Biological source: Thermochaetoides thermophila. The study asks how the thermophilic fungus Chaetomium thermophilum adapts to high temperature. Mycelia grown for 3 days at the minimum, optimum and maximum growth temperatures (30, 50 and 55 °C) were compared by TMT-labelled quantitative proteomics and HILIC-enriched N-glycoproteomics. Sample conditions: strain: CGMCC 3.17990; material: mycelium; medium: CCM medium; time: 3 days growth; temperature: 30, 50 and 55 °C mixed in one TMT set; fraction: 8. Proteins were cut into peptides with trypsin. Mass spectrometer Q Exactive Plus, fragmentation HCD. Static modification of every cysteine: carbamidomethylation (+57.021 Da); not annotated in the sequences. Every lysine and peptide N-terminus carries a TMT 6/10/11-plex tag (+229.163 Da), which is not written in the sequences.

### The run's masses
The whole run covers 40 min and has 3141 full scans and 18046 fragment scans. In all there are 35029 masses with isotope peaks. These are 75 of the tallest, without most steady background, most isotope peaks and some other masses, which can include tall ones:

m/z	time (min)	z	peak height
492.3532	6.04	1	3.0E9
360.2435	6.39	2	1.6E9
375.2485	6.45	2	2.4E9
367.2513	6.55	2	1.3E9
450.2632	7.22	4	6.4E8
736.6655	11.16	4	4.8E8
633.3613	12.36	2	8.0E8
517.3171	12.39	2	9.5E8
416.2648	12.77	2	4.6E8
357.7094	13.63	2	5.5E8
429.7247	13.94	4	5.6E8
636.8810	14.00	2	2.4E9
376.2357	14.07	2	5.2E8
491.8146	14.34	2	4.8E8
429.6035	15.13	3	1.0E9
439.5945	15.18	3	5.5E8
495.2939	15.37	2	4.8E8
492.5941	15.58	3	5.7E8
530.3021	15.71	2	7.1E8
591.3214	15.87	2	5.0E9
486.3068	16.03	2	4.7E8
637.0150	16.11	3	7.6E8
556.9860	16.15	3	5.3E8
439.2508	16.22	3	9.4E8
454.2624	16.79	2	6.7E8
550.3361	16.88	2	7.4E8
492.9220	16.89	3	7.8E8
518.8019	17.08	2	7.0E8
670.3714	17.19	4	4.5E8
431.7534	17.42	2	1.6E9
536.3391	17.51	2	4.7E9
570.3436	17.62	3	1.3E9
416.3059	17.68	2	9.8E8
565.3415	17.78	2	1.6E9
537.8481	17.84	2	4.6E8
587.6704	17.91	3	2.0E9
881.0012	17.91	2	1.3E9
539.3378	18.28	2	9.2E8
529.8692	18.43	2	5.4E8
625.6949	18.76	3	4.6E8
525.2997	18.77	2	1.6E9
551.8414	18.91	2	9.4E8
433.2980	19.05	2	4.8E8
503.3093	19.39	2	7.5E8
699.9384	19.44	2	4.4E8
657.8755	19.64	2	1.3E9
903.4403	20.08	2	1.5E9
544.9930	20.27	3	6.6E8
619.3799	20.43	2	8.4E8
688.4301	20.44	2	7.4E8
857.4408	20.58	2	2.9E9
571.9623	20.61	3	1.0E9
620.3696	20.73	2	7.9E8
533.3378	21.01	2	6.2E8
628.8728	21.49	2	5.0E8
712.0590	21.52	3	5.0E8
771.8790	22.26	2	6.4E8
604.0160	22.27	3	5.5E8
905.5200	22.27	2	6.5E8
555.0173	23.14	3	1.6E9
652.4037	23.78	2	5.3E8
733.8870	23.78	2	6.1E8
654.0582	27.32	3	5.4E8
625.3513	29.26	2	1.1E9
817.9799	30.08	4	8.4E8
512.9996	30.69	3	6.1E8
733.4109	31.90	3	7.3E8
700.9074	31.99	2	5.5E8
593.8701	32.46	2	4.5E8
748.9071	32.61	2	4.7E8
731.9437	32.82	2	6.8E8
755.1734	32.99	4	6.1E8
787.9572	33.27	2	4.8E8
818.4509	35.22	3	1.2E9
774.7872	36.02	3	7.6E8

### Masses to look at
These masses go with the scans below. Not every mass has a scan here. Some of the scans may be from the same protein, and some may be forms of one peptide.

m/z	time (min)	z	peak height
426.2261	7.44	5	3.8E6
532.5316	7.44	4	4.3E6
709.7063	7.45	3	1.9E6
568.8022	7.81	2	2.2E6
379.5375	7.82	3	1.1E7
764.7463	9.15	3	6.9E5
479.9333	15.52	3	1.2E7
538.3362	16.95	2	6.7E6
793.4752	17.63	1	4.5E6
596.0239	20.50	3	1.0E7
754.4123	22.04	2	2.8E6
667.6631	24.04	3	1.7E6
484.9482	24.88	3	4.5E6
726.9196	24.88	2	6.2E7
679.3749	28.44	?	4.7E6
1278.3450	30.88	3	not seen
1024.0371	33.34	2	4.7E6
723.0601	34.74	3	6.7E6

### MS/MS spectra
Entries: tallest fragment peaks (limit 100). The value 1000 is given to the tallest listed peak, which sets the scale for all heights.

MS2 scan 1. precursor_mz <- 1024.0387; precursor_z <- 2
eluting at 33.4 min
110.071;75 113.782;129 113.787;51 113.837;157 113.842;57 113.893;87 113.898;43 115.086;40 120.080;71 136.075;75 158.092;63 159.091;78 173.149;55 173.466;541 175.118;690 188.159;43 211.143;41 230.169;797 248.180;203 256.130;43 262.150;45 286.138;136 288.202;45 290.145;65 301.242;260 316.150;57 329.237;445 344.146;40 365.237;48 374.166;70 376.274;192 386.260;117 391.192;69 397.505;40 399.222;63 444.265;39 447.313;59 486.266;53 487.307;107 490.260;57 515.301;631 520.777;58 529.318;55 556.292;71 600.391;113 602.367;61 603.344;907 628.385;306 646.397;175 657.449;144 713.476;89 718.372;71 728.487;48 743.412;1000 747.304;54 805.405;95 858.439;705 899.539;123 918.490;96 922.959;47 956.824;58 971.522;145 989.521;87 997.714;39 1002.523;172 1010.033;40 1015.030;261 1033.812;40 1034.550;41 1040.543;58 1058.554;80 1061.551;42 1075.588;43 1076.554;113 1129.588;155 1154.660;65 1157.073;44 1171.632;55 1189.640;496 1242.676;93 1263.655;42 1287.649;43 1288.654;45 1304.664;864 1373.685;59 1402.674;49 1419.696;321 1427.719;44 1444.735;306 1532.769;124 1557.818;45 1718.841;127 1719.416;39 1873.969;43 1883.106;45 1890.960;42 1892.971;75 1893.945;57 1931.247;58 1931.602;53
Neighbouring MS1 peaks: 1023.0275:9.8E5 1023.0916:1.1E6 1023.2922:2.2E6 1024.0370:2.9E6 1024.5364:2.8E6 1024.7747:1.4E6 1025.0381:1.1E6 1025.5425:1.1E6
ID: not identified

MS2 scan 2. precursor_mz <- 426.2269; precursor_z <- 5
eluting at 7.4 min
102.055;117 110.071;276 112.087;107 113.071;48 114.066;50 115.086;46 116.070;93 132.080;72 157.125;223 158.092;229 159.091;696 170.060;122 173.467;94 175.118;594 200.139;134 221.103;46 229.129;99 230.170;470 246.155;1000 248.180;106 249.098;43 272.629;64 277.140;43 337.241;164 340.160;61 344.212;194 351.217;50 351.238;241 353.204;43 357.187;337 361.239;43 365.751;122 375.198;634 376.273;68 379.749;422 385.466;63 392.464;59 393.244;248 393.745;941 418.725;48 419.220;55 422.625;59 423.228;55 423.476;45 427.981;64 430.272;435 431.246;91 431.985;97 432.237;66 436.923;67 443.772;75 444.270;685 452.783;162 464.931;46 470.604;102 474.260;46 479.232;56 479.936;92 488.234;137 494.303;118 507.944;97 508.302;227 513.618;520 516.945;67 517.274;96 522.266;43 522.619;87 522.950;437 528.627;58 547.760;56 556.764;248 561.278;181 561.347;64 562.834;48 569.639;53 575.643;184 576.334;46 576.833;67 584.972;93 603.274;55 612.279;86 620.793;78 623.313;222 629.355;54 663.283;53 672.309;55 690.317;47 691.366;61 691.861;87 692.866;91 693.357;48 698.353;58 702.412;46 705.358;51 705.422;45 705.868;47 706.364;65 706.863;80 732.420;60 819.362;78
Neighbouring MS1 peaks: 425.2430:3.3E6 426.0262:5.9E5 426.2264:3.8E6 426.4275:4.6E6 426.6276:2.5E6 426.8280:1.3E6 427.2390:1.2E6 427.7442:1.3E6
ID: NKGEQHREEWEAR, probability 0.99
Protein: E3 ubiquitin-protein ligase PEP5 (CTHT_0015500, G0S204, Chaetomium thermophilum)
Peak annotations:
102.055: immonium E
110.071: immonium H
112.087: immonium R-17
158.092: y1-17
159.091: immonium W
175.118: y1
229.129: y2-17
230.170: tag ion
246.155: y2
272.629: y4-17^2
344.212: b1
351.238: b2^2
357.187: y3-18
375.198: y3
379.749: b3^2
422.625: precursor-18^5
436.923: b7^3
444.270: b4^2
479.232: y7-18^2
479.936: b8^3
488.234: y7^2
508.302: b5^2
522.950: b9^3
547.760: y8-18^2
556.764: y8^2
561.278: y4
576.833: b6^2
584.972: b10^3
612.279: y9-17^2
620.793: y9^2
672.309: y5-18
690.317: y5
819.362: y6

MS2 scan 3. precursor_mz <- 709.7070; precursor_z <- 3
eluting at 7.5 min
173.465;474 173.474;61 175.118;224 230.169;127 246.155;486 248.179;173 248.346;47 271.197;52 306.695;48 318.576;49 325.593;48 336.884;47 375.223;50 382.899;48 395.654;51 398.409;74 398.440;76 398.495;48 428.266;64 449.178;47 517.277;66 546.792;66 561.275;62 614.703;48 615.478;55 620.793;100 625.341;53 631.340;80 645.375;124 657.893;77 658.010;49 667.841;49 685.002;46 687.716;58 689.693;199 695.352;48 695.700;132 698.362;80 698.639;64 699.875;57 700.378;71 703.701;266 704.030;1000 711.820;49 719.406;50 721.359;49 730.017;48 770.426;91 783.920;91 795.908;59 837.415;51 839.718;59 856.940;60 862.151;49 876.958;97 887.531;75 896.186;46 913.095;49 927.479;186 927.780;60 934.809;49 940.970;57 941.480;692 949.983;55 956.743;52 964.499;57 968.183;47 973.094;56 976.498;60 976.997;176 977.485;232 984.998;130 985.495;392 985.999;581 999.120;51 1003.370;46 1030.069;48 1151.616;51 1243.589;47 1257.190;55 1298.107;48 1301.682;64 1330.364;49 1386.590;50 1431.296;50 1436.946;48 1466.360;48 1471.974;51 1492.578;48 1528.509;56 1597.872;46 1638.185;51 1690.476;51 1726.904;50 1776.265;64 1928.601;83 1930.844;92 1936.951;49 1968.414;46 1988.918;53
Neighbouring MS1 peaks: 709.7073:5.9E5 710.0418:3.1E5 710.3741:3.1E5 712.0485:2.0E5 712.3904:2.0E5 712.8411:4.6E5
Same neutral mass as scan 2, in a different charge state and at about the same time. Shared peaks include scan 2's y1, y2, y4 and y9^2.
ID: NKGEQHREEWEAR, probability 0.95
Protein: E3 ubiquitin-protein ligase PEP5 (CTHT_0015500, G0S204, Chaetomium thermophilum)
Peak annotations:
175.118: y1
230.169: tag ion
246.155: y2
561.275: y4
620.793: y9^2
703.701: precursor-18^3
704.030: precursor-17^3
783.920: b9^2
876.958: b10^2
887.531: b4
941.480: b11^2
976.997: b12^2

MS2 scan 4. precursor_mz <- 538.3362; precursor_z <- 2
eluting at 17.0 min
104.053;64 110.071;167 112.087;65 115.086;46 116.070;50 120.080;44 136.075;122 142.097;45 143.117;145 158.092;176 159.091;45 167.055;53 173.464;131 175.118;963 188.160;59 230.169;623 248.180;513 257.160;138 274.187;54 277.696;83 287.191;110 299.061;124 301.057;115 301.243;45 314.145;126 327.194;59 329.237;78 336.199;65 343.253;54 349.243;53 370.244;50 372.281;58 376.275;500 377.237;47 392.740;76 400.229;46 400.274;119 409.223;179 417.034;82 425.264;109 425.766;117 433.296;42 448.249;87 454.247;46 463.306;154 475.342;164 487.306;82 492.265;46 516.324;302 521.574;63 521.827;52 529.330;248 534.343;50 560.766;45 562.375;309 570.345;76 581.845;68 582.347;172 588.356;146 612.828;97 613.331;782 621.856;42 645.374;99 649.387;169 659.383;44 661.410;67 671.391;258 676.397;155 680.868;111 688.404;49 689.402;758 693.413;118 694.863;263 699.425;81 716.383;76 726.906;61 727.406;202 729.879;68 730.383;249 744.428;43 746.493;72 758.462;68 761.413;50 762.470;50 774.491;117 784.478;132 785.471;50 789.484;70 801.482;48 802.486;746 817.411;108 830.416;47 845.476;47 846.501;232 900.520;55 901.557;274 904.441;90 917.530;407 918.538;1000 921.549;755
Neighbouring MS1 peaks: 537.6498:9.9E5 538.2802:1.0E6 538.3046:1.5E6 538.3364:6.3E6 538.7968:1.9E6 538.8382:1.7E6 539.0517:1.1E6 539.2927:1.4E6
ID: GLSTTLVR, probability 0.99
Protein: Serine-threonine protein kinase-like protein (CTHT_0071600, G0SFP5, Chaetomium thermophilum)
Peak annotations:
112.087: immonium R-17
158.092: y1-17
175.118: y1
230.169: tag ion
257.160: y2-17
274.187: y2
287.191: b1
370.244: y3-17
372.281: a2
400.274: b2
487.306: b3
529.330: precursor-18^2
570.345: b4-18
588.356: b4
661.410: a5
671.391: b5-18
676.397: y6
689.402: b5
774.491: a6
784.478: b6-18
789.484: y7
802.486: b6
901.557: b7

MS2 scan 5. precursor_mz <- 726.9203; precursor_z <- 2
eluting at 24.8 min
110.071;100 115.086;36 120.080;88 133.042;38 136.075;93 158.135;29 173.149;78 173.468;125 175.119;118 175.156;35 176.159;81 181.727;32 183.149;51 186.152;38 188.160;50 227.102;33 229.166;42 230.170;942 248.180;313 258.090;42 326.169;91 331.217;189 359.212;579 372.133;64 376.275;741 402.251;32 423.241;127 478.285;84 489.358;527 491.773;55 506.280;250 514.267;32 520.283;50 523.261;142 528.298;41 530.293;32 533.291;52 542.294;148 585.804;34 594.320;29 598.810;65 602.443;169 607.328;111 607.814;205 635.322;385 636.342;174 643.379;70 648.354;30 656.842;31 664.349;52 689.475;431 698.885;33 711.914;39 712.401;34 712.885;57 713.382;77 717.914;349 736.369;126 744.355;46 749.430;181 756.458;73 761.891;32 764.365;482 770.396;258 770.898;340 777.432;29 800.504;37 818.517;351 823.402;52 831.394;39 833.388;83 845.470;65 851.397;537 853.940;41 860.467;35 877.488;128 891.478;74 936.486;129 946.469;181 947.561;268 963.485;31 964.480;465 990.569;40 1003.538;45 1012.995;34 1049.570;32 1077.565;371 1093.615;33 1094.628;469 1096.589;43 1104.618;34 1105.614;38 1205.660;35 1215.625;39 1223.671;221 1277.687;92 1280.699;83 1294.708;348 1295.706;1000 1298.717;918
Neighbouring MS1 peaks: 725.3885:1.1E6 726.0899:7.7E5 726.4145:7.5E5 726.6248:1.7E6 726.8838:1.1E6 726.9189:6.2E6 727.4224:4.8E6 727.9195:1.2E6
ID: EFEESILK, probability 0.99
Protein: Nucleoporin NUP49 (NUP49, G0S4X2, Chaetomium thermophilum)
Peak annotations:
120.080: immonium F
230.170: tag ion
331.217: a1
359.212: b1
376.275: y1
478.285: a2
489.358: y2
506.280: b2
602.443: y3
607.328: a3
635.322: b3
689.475: y4
717.914: precursor-18^2
736.369: a4
764.365: b4
800.504: y5-18
818.517: y5
823.402: a5
833.388: b5-18
851.397: b5
936.486: a6
946.469: b6-18
947.561: y6
964.480: b6
1049.570: a7
1077.565: b7
1094.628: y7

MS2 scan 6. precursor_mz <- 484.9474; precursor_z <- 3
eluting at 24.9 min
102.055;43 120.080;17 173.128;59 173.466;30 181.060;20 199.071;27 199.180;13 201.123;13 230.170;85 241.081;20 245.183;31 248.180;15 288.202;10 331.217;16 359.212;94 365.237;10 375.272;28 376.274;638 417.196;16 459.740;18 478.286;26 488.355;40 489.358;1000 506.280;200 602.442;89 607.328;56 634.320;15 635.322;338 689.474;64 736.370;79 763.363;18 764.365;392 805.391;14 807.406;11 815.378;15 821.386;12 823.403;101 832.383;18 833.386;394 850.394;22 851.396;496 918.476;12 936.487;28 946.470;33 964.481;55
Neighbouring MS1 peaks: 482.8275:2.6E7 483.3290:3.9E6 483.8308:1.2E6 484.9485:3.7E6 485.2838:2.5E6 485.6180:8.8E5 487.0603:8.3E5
The same neutral mass as scan 5, in a different charge state and at about the same time. Recurring here: that scan's b3, b4, b5, b6, y1, y2, y3 and y4.
ID: EFEESILK, probability 0.99
Protein: Nucleoporin NUP49 (NUP49, G0S4X2, Chaetomium thermophilum)
Peak annotations:
102.055: immonium E
120.080: immonium F
173.128: int(SI-28)
201.123: int(SI)
230.170: tag ion
245.183: y2^2
331.217: a1
359.212: b1
376.274: y1
478.286: a2
489.358: y2
506.280: b2
602.442: y3
607.328: a3
635.322: b3
689.474: y4
736.370: a4
764.365: b4
823.403: a5
833.386: b5-18
851.396: b5
936.487: a6
946.470: b6-18
964.481: b6

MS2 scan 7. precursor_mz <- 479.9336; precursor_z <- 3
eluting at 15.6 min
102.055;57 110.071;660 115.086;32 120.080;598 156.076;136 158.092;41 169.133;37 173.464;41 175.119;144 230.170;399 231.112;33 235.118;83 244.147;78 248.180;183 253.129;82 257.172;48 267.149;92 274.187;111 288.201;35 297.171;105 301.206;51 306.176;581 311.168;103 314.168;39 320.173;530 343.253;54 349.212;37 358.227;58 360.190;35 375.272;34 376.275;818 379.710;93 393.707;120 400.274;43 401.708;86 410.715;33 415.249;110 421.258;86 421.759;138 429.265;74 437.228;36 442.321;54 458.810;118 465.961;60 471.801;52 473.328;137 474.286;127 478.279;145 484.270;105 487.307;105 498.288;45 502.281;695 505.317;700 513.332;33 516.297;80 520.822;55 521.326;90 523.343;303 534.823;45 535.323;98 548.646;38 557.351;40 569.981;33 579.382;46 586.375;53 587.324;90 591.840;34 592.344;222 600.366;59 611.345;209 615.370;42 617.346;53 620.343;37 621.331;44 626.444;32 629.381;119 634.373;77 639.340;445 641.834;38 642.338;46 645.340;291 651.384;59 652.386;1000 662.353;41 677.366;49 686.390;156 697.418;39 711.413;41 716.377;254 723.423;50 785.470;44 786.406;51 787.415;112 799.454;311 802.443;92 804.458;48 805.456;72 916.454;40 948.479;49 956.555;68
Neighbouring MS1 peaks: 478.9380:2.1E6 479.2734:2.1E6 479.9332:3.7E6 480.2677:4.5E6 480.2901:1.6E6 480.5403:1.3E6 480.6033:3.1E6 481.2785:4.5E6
ID: QGSHFFEK, probability 0.99
Protein: Serine-threonine protein kinase-like protein (CTHT_0071600, G0SFP5, Chaetomium thermophilum)
Peak annotations:
102.055: immonium E
110.071: immonium H
120.080: immonium F
230.170: tag ion
311.168: b4-18^2
320.173: b4^2
358.227: b1
376.275: y1
393.707: b5^2
415.249: b2
474.286: a3
484.270: b3-18
487.307: y2-18
502.281: b3
505.317: y2
611.345: a4
621.331: b4-18
634.373: y3-18
639.340: b4
652.386: y3
786.406: b5
799.454: y4
916.454: b6-17
Another precursor seems to contribute: AQSEAAEFK, charge 3, m/z 480.27; its peaks: b2 429.265, b3 516.297, y2 523.343, b4 645.340, b5 716.377, y4 723.423, b6 787.415

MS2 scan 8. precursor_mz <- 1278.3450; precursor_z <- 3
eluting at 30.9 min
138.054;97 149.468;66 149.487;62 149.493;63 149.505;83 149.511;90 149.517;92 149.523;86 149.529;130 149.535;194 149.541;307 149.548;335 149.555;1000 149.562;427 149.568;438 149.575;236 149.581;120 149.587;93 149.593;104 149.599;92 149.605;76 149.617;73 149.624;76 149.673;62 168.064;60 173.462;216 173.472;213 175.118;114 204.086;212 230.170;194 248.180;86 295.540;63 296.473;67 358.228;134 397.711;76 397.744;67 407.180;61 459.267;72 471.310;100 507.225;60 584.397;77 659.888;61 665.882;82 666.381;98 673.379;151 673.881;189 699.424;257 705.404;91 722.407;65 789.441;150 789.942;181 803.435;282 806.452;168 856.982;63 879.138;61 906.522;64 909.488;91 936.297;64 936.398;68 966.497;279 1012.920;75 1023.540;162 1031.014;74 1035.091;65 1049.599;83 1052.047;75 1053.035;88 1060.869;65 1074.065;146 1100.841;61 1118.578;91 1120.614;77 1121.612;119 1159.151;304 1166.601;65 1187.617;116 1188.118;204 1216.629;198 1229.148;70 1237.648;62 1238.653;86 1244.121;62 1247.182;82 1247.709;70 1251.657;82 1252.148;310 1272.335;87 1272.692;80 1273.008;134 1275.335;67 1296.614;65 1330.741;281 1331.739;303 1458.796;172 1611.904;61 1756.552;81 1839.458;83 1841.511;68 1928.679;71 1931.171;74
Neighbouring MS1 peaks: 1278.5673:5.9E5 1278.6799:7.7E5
ID: QILDCKEPYPGGDLTLDGAPISQVTFVGQVR isolated at M+1, probability 0.90
Protein: Uncharacterized protein (CTHT_0033440, G0S5S4, Chaetomium thermophilum)
Peak annotations:
175.118: y1
230.170: tag ion
358.228: b1
459.267: y4
471.310: b2
584.397: b3
665.882: y12^2
666.381: y12^2+i
673.379: b7^2
673.881: b7^2+i
699.424: b4
705.404: y6
803.435: b9^2
806.452: y7
966.497: b13^2
1120.614: y10
1121.612: y10+i
1187.617: b17^2
1188.118: b17^2+i
1251.657: b19^2
1272.335: precursor-17^3
1330.741: y12
1331.739: y12+i
1458.796: y14

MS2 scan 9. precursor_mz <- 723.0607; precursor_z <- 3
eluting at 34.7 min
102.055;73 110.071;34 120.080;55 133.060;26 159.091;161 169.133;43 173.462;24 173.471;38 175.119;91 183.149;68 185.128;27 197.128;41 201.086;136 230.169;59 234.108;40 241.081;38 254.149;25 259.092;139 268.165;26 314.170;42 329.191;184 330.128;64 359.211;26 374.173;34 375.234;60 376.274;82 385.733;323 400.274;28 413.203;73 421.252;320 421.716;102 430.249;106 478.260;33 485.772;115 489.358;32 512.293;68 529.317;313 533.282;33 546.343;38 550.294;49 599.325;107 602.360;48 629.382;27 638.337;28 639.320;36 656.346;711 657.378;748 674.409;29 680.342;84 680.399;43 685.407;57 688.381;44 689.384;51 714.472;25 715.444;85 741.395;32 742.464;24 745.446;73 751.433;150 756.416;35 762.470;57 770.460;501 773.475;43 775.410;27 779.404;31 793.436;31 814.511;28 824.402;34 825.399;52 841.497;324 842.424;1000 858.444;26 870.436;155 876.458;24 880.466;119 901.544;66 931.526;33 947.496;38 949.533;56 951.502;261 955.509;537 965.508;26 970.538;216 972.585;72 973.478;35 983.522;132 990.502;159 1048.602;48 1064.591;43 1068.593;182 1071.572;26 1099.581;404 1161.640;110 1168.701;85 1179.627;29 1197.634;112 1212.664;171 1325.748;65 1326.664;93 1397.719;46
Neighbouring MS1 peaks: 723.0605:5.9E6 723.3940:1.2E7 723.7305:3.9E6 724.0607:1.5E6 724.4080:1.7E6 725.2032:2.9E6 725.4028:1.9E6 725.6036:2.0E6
ID: EAVQLAEELLWGSHSLR, probability 0.99
Protein: 14-3-3 domain-containing protein (CTHT_0065930, G0SGD5, Chaetomium thermophilum)
Peak annotations:
102.055: immonium E
110.071: immonium H
159.091: immonium W
175.119: y1
185.128: int(LA)
201.086: int(AE)
230.169: tag ion
241.081: int(EE-18)
259.092: int(EE)
314.170: int(LAE)
330.128: int(AEE)
359.211: b1
375.234: y3
413.203: y7-17^2
421.716: y7^2
430.249: b2
478.260: y8^2
512.293: y4
529.317: b3
599.325: y5
629.382: a4
638.337: y6-18
639.320: y6-17
656.346: y6
657.378: b4
742.464: a5
770.460: b5
825.399: y7-17
841.497: b6
842.424: y7
955.509: y8
970.538: b7
1068.593: y9
1099.581: b8
1179.627: y10-18
1197.634: y10
1212.664: b9
1325.748: b10
1397.719: y12

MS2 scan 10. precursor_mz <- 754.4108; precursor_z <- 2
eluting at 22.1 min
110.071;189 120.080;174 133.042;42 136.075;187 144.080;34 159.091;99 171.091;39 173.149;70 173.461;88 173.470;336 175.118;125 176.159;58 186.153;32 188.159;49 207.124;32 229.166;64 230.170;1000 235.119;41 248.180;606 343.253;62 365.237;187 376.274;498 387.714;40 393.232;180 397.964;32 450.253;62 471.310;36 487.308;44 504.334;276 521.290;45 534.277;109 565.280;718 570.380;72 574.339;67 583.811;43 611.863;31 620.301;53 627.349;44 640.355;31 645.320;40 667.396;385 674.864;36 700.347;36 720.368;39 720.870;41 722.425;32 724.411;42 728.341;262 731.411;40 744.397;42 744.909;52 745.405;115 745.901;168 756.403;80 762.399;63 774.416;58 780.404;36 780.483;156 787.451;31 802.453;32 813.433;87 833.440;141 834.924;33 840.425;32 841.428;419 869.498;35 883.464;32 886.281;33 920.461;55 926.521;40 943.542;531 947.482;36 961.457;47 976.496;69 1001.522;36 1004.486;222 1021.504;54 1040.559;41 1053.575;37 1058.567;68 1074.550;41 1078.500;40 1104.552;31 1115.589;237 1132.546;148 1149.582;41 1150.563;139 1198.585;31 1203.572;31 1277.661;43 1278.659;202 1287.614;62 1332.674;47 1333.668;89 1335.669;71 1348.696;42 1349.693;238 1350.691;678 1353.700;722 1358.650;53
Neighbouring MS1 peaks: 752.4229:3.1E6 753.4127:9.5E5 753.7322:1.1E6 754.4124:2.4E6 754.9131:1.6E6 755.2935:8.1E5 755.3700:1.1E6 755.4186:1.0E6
ID: YGDYLYQK, probability 0.99
Protein: E3 ubiquitin-protein ligase PEP5 (CTHT_0015500, G0S204, Chaetomium thermophilum)
Peak annotations:
136.075: immonium Y
230.170: tag ion
365.237: a1
376.274: y1
393.232: b1
450.253: b2
487.308: y2-17
504.334: y2
565.280: b3
667.396: y3
700.347: a4
728.341: b4
745.405: precursor-18^2
745.901: precursor-17^2
780.483: y4
813.433: a5
841.428: b5
926.521: y5-17
943.542: y5
976.496: a6
1004.486: b6
1040.559: y6-18
1058.567: y6
1104.552: a7
1115.589: y7
1132.546: b7

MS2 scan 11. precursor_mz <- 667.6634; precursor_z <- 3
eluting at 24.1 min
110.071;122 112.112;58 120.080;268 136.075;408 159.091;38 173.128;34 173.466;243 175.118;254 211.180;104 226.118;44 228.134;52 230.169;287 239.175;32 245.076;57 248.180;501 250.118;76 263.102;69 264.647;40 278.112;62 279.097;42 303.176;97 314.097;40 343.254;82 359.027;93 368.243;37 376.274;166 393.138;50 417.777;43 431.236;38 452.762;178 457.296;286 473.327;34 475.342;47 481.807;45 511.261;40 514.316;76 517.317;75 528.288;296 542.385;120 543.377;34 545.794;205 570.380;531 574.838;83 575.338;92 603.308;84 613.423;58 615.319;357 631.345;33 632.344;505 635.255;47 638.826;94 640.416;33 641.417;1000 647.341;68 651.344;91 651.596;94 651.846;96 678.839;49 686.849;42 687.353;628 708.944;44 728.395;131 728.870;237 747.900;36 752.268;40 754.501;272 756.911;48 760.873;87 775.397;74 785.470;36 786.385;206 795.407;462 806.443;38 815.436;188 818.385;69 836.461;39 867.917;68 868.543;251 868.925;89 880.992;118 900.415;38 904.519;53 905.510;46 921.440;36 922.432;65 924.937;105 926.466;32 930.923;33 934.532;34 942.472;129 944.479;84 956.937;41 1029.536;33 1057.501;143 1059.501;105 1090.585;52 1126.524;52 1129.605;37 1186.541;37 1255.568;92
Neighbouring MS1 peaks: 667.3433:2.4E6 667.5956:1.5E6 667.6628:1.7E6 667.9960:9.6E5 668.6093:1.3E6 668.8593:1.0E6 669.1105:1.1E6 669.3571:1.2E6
ID: STVDYFDESLSPQQR, probability 0.99
Protein: Pre-mRNA-splicing factor SYF1 (CTHT_0033880, G0S620, Chaetomium thermophilum)
Peak annotations:
120.080: immonium F
136.075: immonium Y
175.118: y1
230.169: tag ion
264.647: y4^2
303.176: y2
431.236: y3
511.261: y4-17
517.317: b3
528.288: y4
615.319: y5
632.344: b4
728.395: y6
795.407: b5
815.436: y7
926.466: y8-18
942.472: b6
944.479: y8
1057.501: b7
1059.501: y9
1186.541: b8
1255.568: b9-18

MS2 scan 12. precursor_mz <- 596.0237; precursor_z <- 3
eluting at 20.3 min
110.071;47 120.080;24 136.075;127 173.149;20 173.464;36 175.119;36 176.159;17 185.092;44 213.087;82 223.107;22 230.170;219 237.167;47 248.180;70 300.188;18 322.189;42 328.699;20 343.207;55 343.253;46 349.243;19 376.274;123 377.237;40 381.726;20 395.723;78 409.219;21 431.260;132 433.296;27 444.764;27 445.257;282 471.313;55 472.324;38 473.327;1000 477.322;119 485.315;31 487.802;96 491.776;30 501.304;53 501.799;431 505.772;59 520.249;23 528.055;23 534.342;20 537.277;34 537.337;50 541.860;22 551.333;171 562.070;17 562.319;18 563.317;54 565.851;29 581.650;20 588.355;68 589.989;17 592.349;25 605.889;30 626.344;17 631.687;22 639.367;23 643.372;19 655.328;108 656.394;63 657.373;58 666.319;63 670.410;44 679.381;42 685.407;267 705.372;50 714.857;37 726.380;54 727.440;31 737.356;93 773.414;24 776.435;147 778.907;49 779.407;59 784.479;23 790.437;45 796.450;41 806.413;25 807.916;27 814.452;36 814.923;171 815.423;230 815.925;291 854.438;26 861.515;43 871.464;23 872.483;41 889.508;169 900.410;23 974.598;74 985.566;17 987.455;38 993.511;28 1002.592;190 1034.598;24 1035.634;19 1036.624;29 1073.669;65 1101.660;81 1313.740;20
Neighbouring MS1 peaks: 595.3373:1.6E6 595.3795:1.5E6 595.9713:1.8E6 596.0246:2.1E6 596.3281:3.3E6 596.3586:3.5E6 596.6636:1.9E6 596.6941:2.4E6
ID: RQEFVIVPDPK, probability 0.99
Protein: Roadblock/LAMTOR2 domain-containing protein (CTHT_0012680, G0S183, Chaetomium thermophilum)
Peak annotations:
120.080: immonium F
185.092: int(PD-28)
213.087: int(PD)
230.170: tag ion
237.167: y2^2
322.189: b3^2
343.207: y4^2
376.274: y1
395.723: b4^2
445.257: b5^2
473.327: y2
501.799: b6^2
551.333: b7^2
588.355: y3
626.344: b3-17
643.372: b3
657.373: b9^2
685.407: y4
773.414: b4-17
784.479: y5
790.437: b4
861.515: a5
872.483: b5-17
889.508: b5
974.598: a6
985.566: b6-17
1002.592: b6
1073.669: a7
1101.660: b7
1313.740: b9

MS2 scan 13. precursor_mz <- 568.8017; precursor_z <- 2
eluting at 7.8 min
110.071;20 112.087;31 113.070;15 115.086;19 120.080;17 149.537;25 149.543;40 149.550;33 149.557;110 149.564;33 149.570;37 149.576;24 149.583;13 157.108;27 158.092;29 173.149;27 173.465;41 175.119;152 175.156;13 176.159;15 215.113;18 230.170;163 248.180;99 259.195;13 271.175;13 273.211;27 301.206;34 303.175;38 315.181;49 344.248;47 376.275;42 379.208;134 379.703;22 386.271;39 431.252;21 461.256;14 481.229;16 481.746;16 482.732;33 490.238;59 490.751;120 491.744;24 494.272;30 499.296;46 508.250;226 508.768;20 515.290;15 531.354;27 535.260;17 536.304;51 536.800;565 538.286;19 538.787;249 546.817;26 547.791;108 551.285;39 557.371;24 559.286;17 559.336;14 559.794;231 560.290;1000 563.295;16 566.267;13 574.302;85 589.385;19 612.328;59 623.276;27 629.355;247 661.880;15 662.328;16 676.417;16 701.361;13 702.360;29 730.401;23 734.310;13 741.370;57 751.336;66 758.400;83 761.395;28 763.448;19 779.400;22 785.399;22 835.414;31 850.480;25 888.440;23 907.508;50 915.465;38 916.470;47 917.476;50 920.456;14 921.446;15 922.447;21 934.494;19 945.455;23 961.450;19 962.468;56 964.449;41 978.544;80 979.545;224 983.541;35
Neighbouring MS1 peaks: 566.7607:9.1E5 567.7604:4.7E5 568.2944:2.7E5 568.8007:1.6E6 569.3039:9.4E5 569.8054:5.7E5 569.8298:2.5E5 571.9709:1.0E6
ID: RQDEFGR, probability 0.98
Protein: Serine-threonine protein kinase-like protein (CTHT_0071600, G0SFP5, Chaetomium thermophilum)
Peak annotations:
112.087: immonium R-17
120.080: immonium F
157.108: y1-18
158.092: y1-17
175.119: y1
215.113: y2-17
230.170: tag ion
379.208: y3
379.703: b4^2
386.271: b1
481.746: b6^2
490.238: y4-18
508.250: y4
559.794: precursor-18^2
560.290: precursor-17^2
612.328: b3-17
623.276: y5
629.355: b3
730.401: a4
734.310: y6-17
741.370: b4-17
751.336: y6
758.400: b4
888.440: b5-17
945.455: b6-17
Another precursor seems to contribute: GSSSGGVK, charge 2, m/z 568.84; its peaks: y1 376.275, b3 461.256, y4 589.385, b6 662.328, y5 676.417, b7 761.395, y6 763.448, y7 850.480

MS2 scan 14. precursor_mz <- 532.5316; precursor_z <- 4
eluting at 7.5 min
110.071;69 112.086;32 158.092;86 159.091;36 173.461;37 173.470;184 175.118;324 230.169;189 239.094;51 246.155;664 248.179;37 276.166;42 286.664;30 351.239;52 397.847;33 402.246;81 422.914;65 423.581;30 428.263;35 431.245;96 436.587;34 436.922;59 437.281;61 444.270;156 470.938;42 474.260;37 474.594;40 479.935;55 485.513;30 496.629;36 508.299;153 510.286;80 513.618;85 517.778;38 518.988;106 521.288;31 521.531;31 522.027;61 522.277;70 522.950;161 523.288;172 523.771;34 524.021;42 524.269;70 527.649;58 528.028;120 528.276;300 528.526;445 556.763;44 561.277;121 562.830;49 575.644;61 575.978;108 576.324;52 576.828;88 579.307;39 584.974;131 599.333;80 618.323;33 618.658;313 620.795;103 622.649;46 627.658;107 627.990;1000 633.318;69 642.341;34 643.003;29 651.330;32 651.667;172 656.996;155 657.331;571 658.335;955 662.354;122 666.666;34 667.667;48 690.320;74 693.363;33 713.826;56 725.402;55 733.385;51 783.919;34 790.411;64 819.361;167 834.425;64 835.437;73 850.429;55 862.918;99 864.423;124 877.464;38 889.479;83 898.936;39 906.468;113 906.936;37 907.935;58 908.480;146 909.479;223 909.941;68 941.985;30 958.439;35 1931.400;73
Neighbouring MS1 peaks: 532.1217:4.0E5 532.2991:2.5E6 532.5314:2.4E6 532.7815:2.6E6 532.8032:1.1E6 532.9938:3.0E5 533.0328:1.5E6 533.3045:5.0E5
The same neutral mass as scan 2, at another charge and at about the same time. The peaks in common include scan 2's b10^3, y1, y2, y4, y5, y6, y8^2 and y9^2.
ID: NKGEQHREEWEAR, probability 0.99
Protein: E3 ubiquitin-protein ligase PEP5 (CTHT_0015500, G0S204, Chaetomium thermophilum)
Peak annotations:
110.071: immonium H
112.086: immonium R-17
158.092: y1-17
159.091: immonium W
175.118: y1
230.169: tag ion
246.155: y2
351.239: b2^2
436.922: b7^3
444.270: b4^2
479.935: b8^3
508.299: b5^2
522.950: b9^3
523.288: b9^3+i
528.028: precursor-18^4
528.276: precursor-17^4
528.526: precursor-17^4+i
556.763: y8^2
561.277: y4
576.828: b6^2
584.974: b10^3
620.795: y9^2
627.990: b11^3
651.667: b12^3
690.320: y5
713.826: y11^2
783.919: b9^2
819.361: y6
958.439: y7-17

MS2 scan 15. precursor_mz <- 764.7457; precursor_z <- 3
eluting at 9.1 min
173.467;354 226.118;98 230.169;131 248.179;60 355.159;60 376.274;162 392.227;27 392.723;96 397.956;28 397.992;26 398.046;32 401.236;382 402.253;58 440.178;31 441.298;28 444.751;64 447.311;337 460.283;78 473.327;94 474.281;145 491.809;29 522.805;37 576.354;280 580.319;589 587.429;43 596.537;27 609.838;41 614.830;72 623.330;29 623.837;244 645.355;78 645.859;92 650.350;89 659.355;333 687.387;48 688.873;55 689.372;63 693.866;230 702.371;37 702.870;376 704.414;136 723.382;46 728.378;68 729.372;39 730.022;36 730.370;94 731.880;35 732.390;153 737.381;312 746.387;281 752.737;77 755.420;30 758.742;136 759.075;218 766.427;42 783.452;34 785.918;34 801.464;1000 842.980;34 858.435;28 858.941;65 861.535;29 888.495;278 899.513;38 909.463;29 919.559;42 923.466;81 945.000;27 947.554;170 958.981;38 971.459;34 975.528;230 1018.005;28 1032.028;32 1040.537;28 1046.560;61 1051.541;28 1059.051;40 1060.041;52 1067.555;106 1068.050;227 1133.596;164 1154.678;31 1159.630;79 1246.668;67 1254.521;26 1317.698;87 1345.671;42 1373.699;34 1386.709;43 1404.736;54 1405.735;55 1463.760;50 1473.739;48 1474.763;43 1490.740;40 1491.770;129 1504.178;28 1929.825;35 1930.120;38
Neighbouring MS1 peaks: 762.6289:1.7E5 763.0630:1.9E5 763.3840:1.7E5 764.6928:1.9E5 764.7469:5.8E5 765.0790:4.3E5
ID: KSEGSPDSASSPQEAK, probability 0.99
Protein: Putative specific RNA polymerase II transcription factor (CTHT_0041170, G0SA66, Chaetomium thermophilum)
Peak annotations:
226.118: int(PQ)
230.169: tag ion
355.159: int(PQE)
376.274: y1
392.227: y5-18^2
392.723: y5-17^2
401.236: y5^2
402.253: b3^2
444.751: y6^2
447.311: y2
474.281: b5^2
522.805: b6^2
576.354: y3
580.319: b7^2
587.429: b1
614.830: b8-18^2
623.837: b8^2
650.350: b9-18^2
659.355: b9^2
687.387: y4-17
693.866: b10-18^2
702.870: b10^2
704.414: y4
737.381: b11-18^2
746.387: b11^2
758.742: precursor-18^3
759.075: precursor-17^3
783.452: y5-18
801.464: y5
858.941: b13^2
888.495: y6
919.559: a5
923.466: b14^2
947.554: b5
958.981: b15^2
975.528: y7
1046.560: y8
1133.596: y9
1159.630: b7
1246.668: b8
1317.698: b9
1345.671: y11
1404.736: b10
1405.735: b10+i
1491.770: b11

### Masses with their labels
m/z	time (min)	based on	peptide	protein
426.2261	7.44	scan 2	NKGEQHREEWEAR	E3 ubiquitin-protein ligase PEP5 (G0S204)
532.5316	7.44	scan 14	NKGEQHREEWEAR	E3 ubiquitin-protein ligase PEP5 (G0S204)
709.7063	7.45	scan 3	NKGEQHREEWEAR	E3 ubiquitin-protein ligase PEP5 (G0S204)
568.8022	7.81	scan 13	RQDEFGR	Serine-threonine protein kinase-like protein (G0SFP5)
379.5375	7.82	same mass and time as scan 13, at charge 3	RQDEFGR	Serine-threonine protein kinase-like protein (G0SFP5)
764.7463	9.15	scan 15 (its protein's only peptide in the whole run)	KSEGSPDSASSPQEAK	Putative specific RNA polymerase II transcription factor (G0SA66) (rests on one peptide)
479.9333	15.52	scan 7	QGSHFFEK	Serine-threonine protein kinase-like protein (G0SFP5)
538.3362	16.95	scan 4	GLSTTLVR	Serine-threonine protein kinase-like protein (G0SFP5)
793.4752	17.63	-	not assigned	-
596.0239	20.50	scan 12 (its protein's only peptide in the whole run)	RQEFVIVPDPK	Roadblock/LAMTOR2 domain-containing protein (G0S183) (rests on one peptide)
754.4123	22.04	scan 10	YGDYLYQK	E3 ubiquitin-protein ligase PEP5 (G0S204)
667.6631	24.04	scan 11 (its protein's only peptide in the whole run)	STVDYFDESLSPQQR	Pre-mRNA-splicing factor SYF1 (G0S620) (rests on one peptide)
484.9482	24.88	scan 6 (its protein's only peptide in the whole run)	EFEESILK	NUP49 (rests on one peptide)
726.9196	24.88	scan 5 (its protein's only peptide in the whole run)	EFEESILK	NUP49 (rests on one peptide)
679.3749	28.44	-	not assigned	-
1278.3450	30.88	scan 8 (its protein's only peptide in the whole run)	QILDCKEPYPGGDLTLDGAPISQVTFVGQVR isolated at M+1	Uncharacterized protein (G0S5S4) (rests on one peptide)
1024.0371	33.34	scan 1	not assigned	-
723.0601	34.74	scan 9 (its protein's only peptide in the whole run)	EAVQLAEELLWGSHSLR	14-3-3 domain-containing protein (G0SGD5) (rests on one peptide)

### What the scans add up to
- Scans 2, 3, 10 and 14: 2 peptides of E3 ubiquitin-protein ligase PEP5 (CTHT_0015500, G0S204, Chaetomium thermophilum). These scans cover residues 391-398 and 692-704 of its 999 residues.
- Scans 4, 7 and 13: 3 peptides of Serine-threonine protein kinase-like protein (CTHT_0071600, G0SFP5, Chaetomium thermophilum). These scans cover residues 528-535 and 660-674 of its 1016 residues.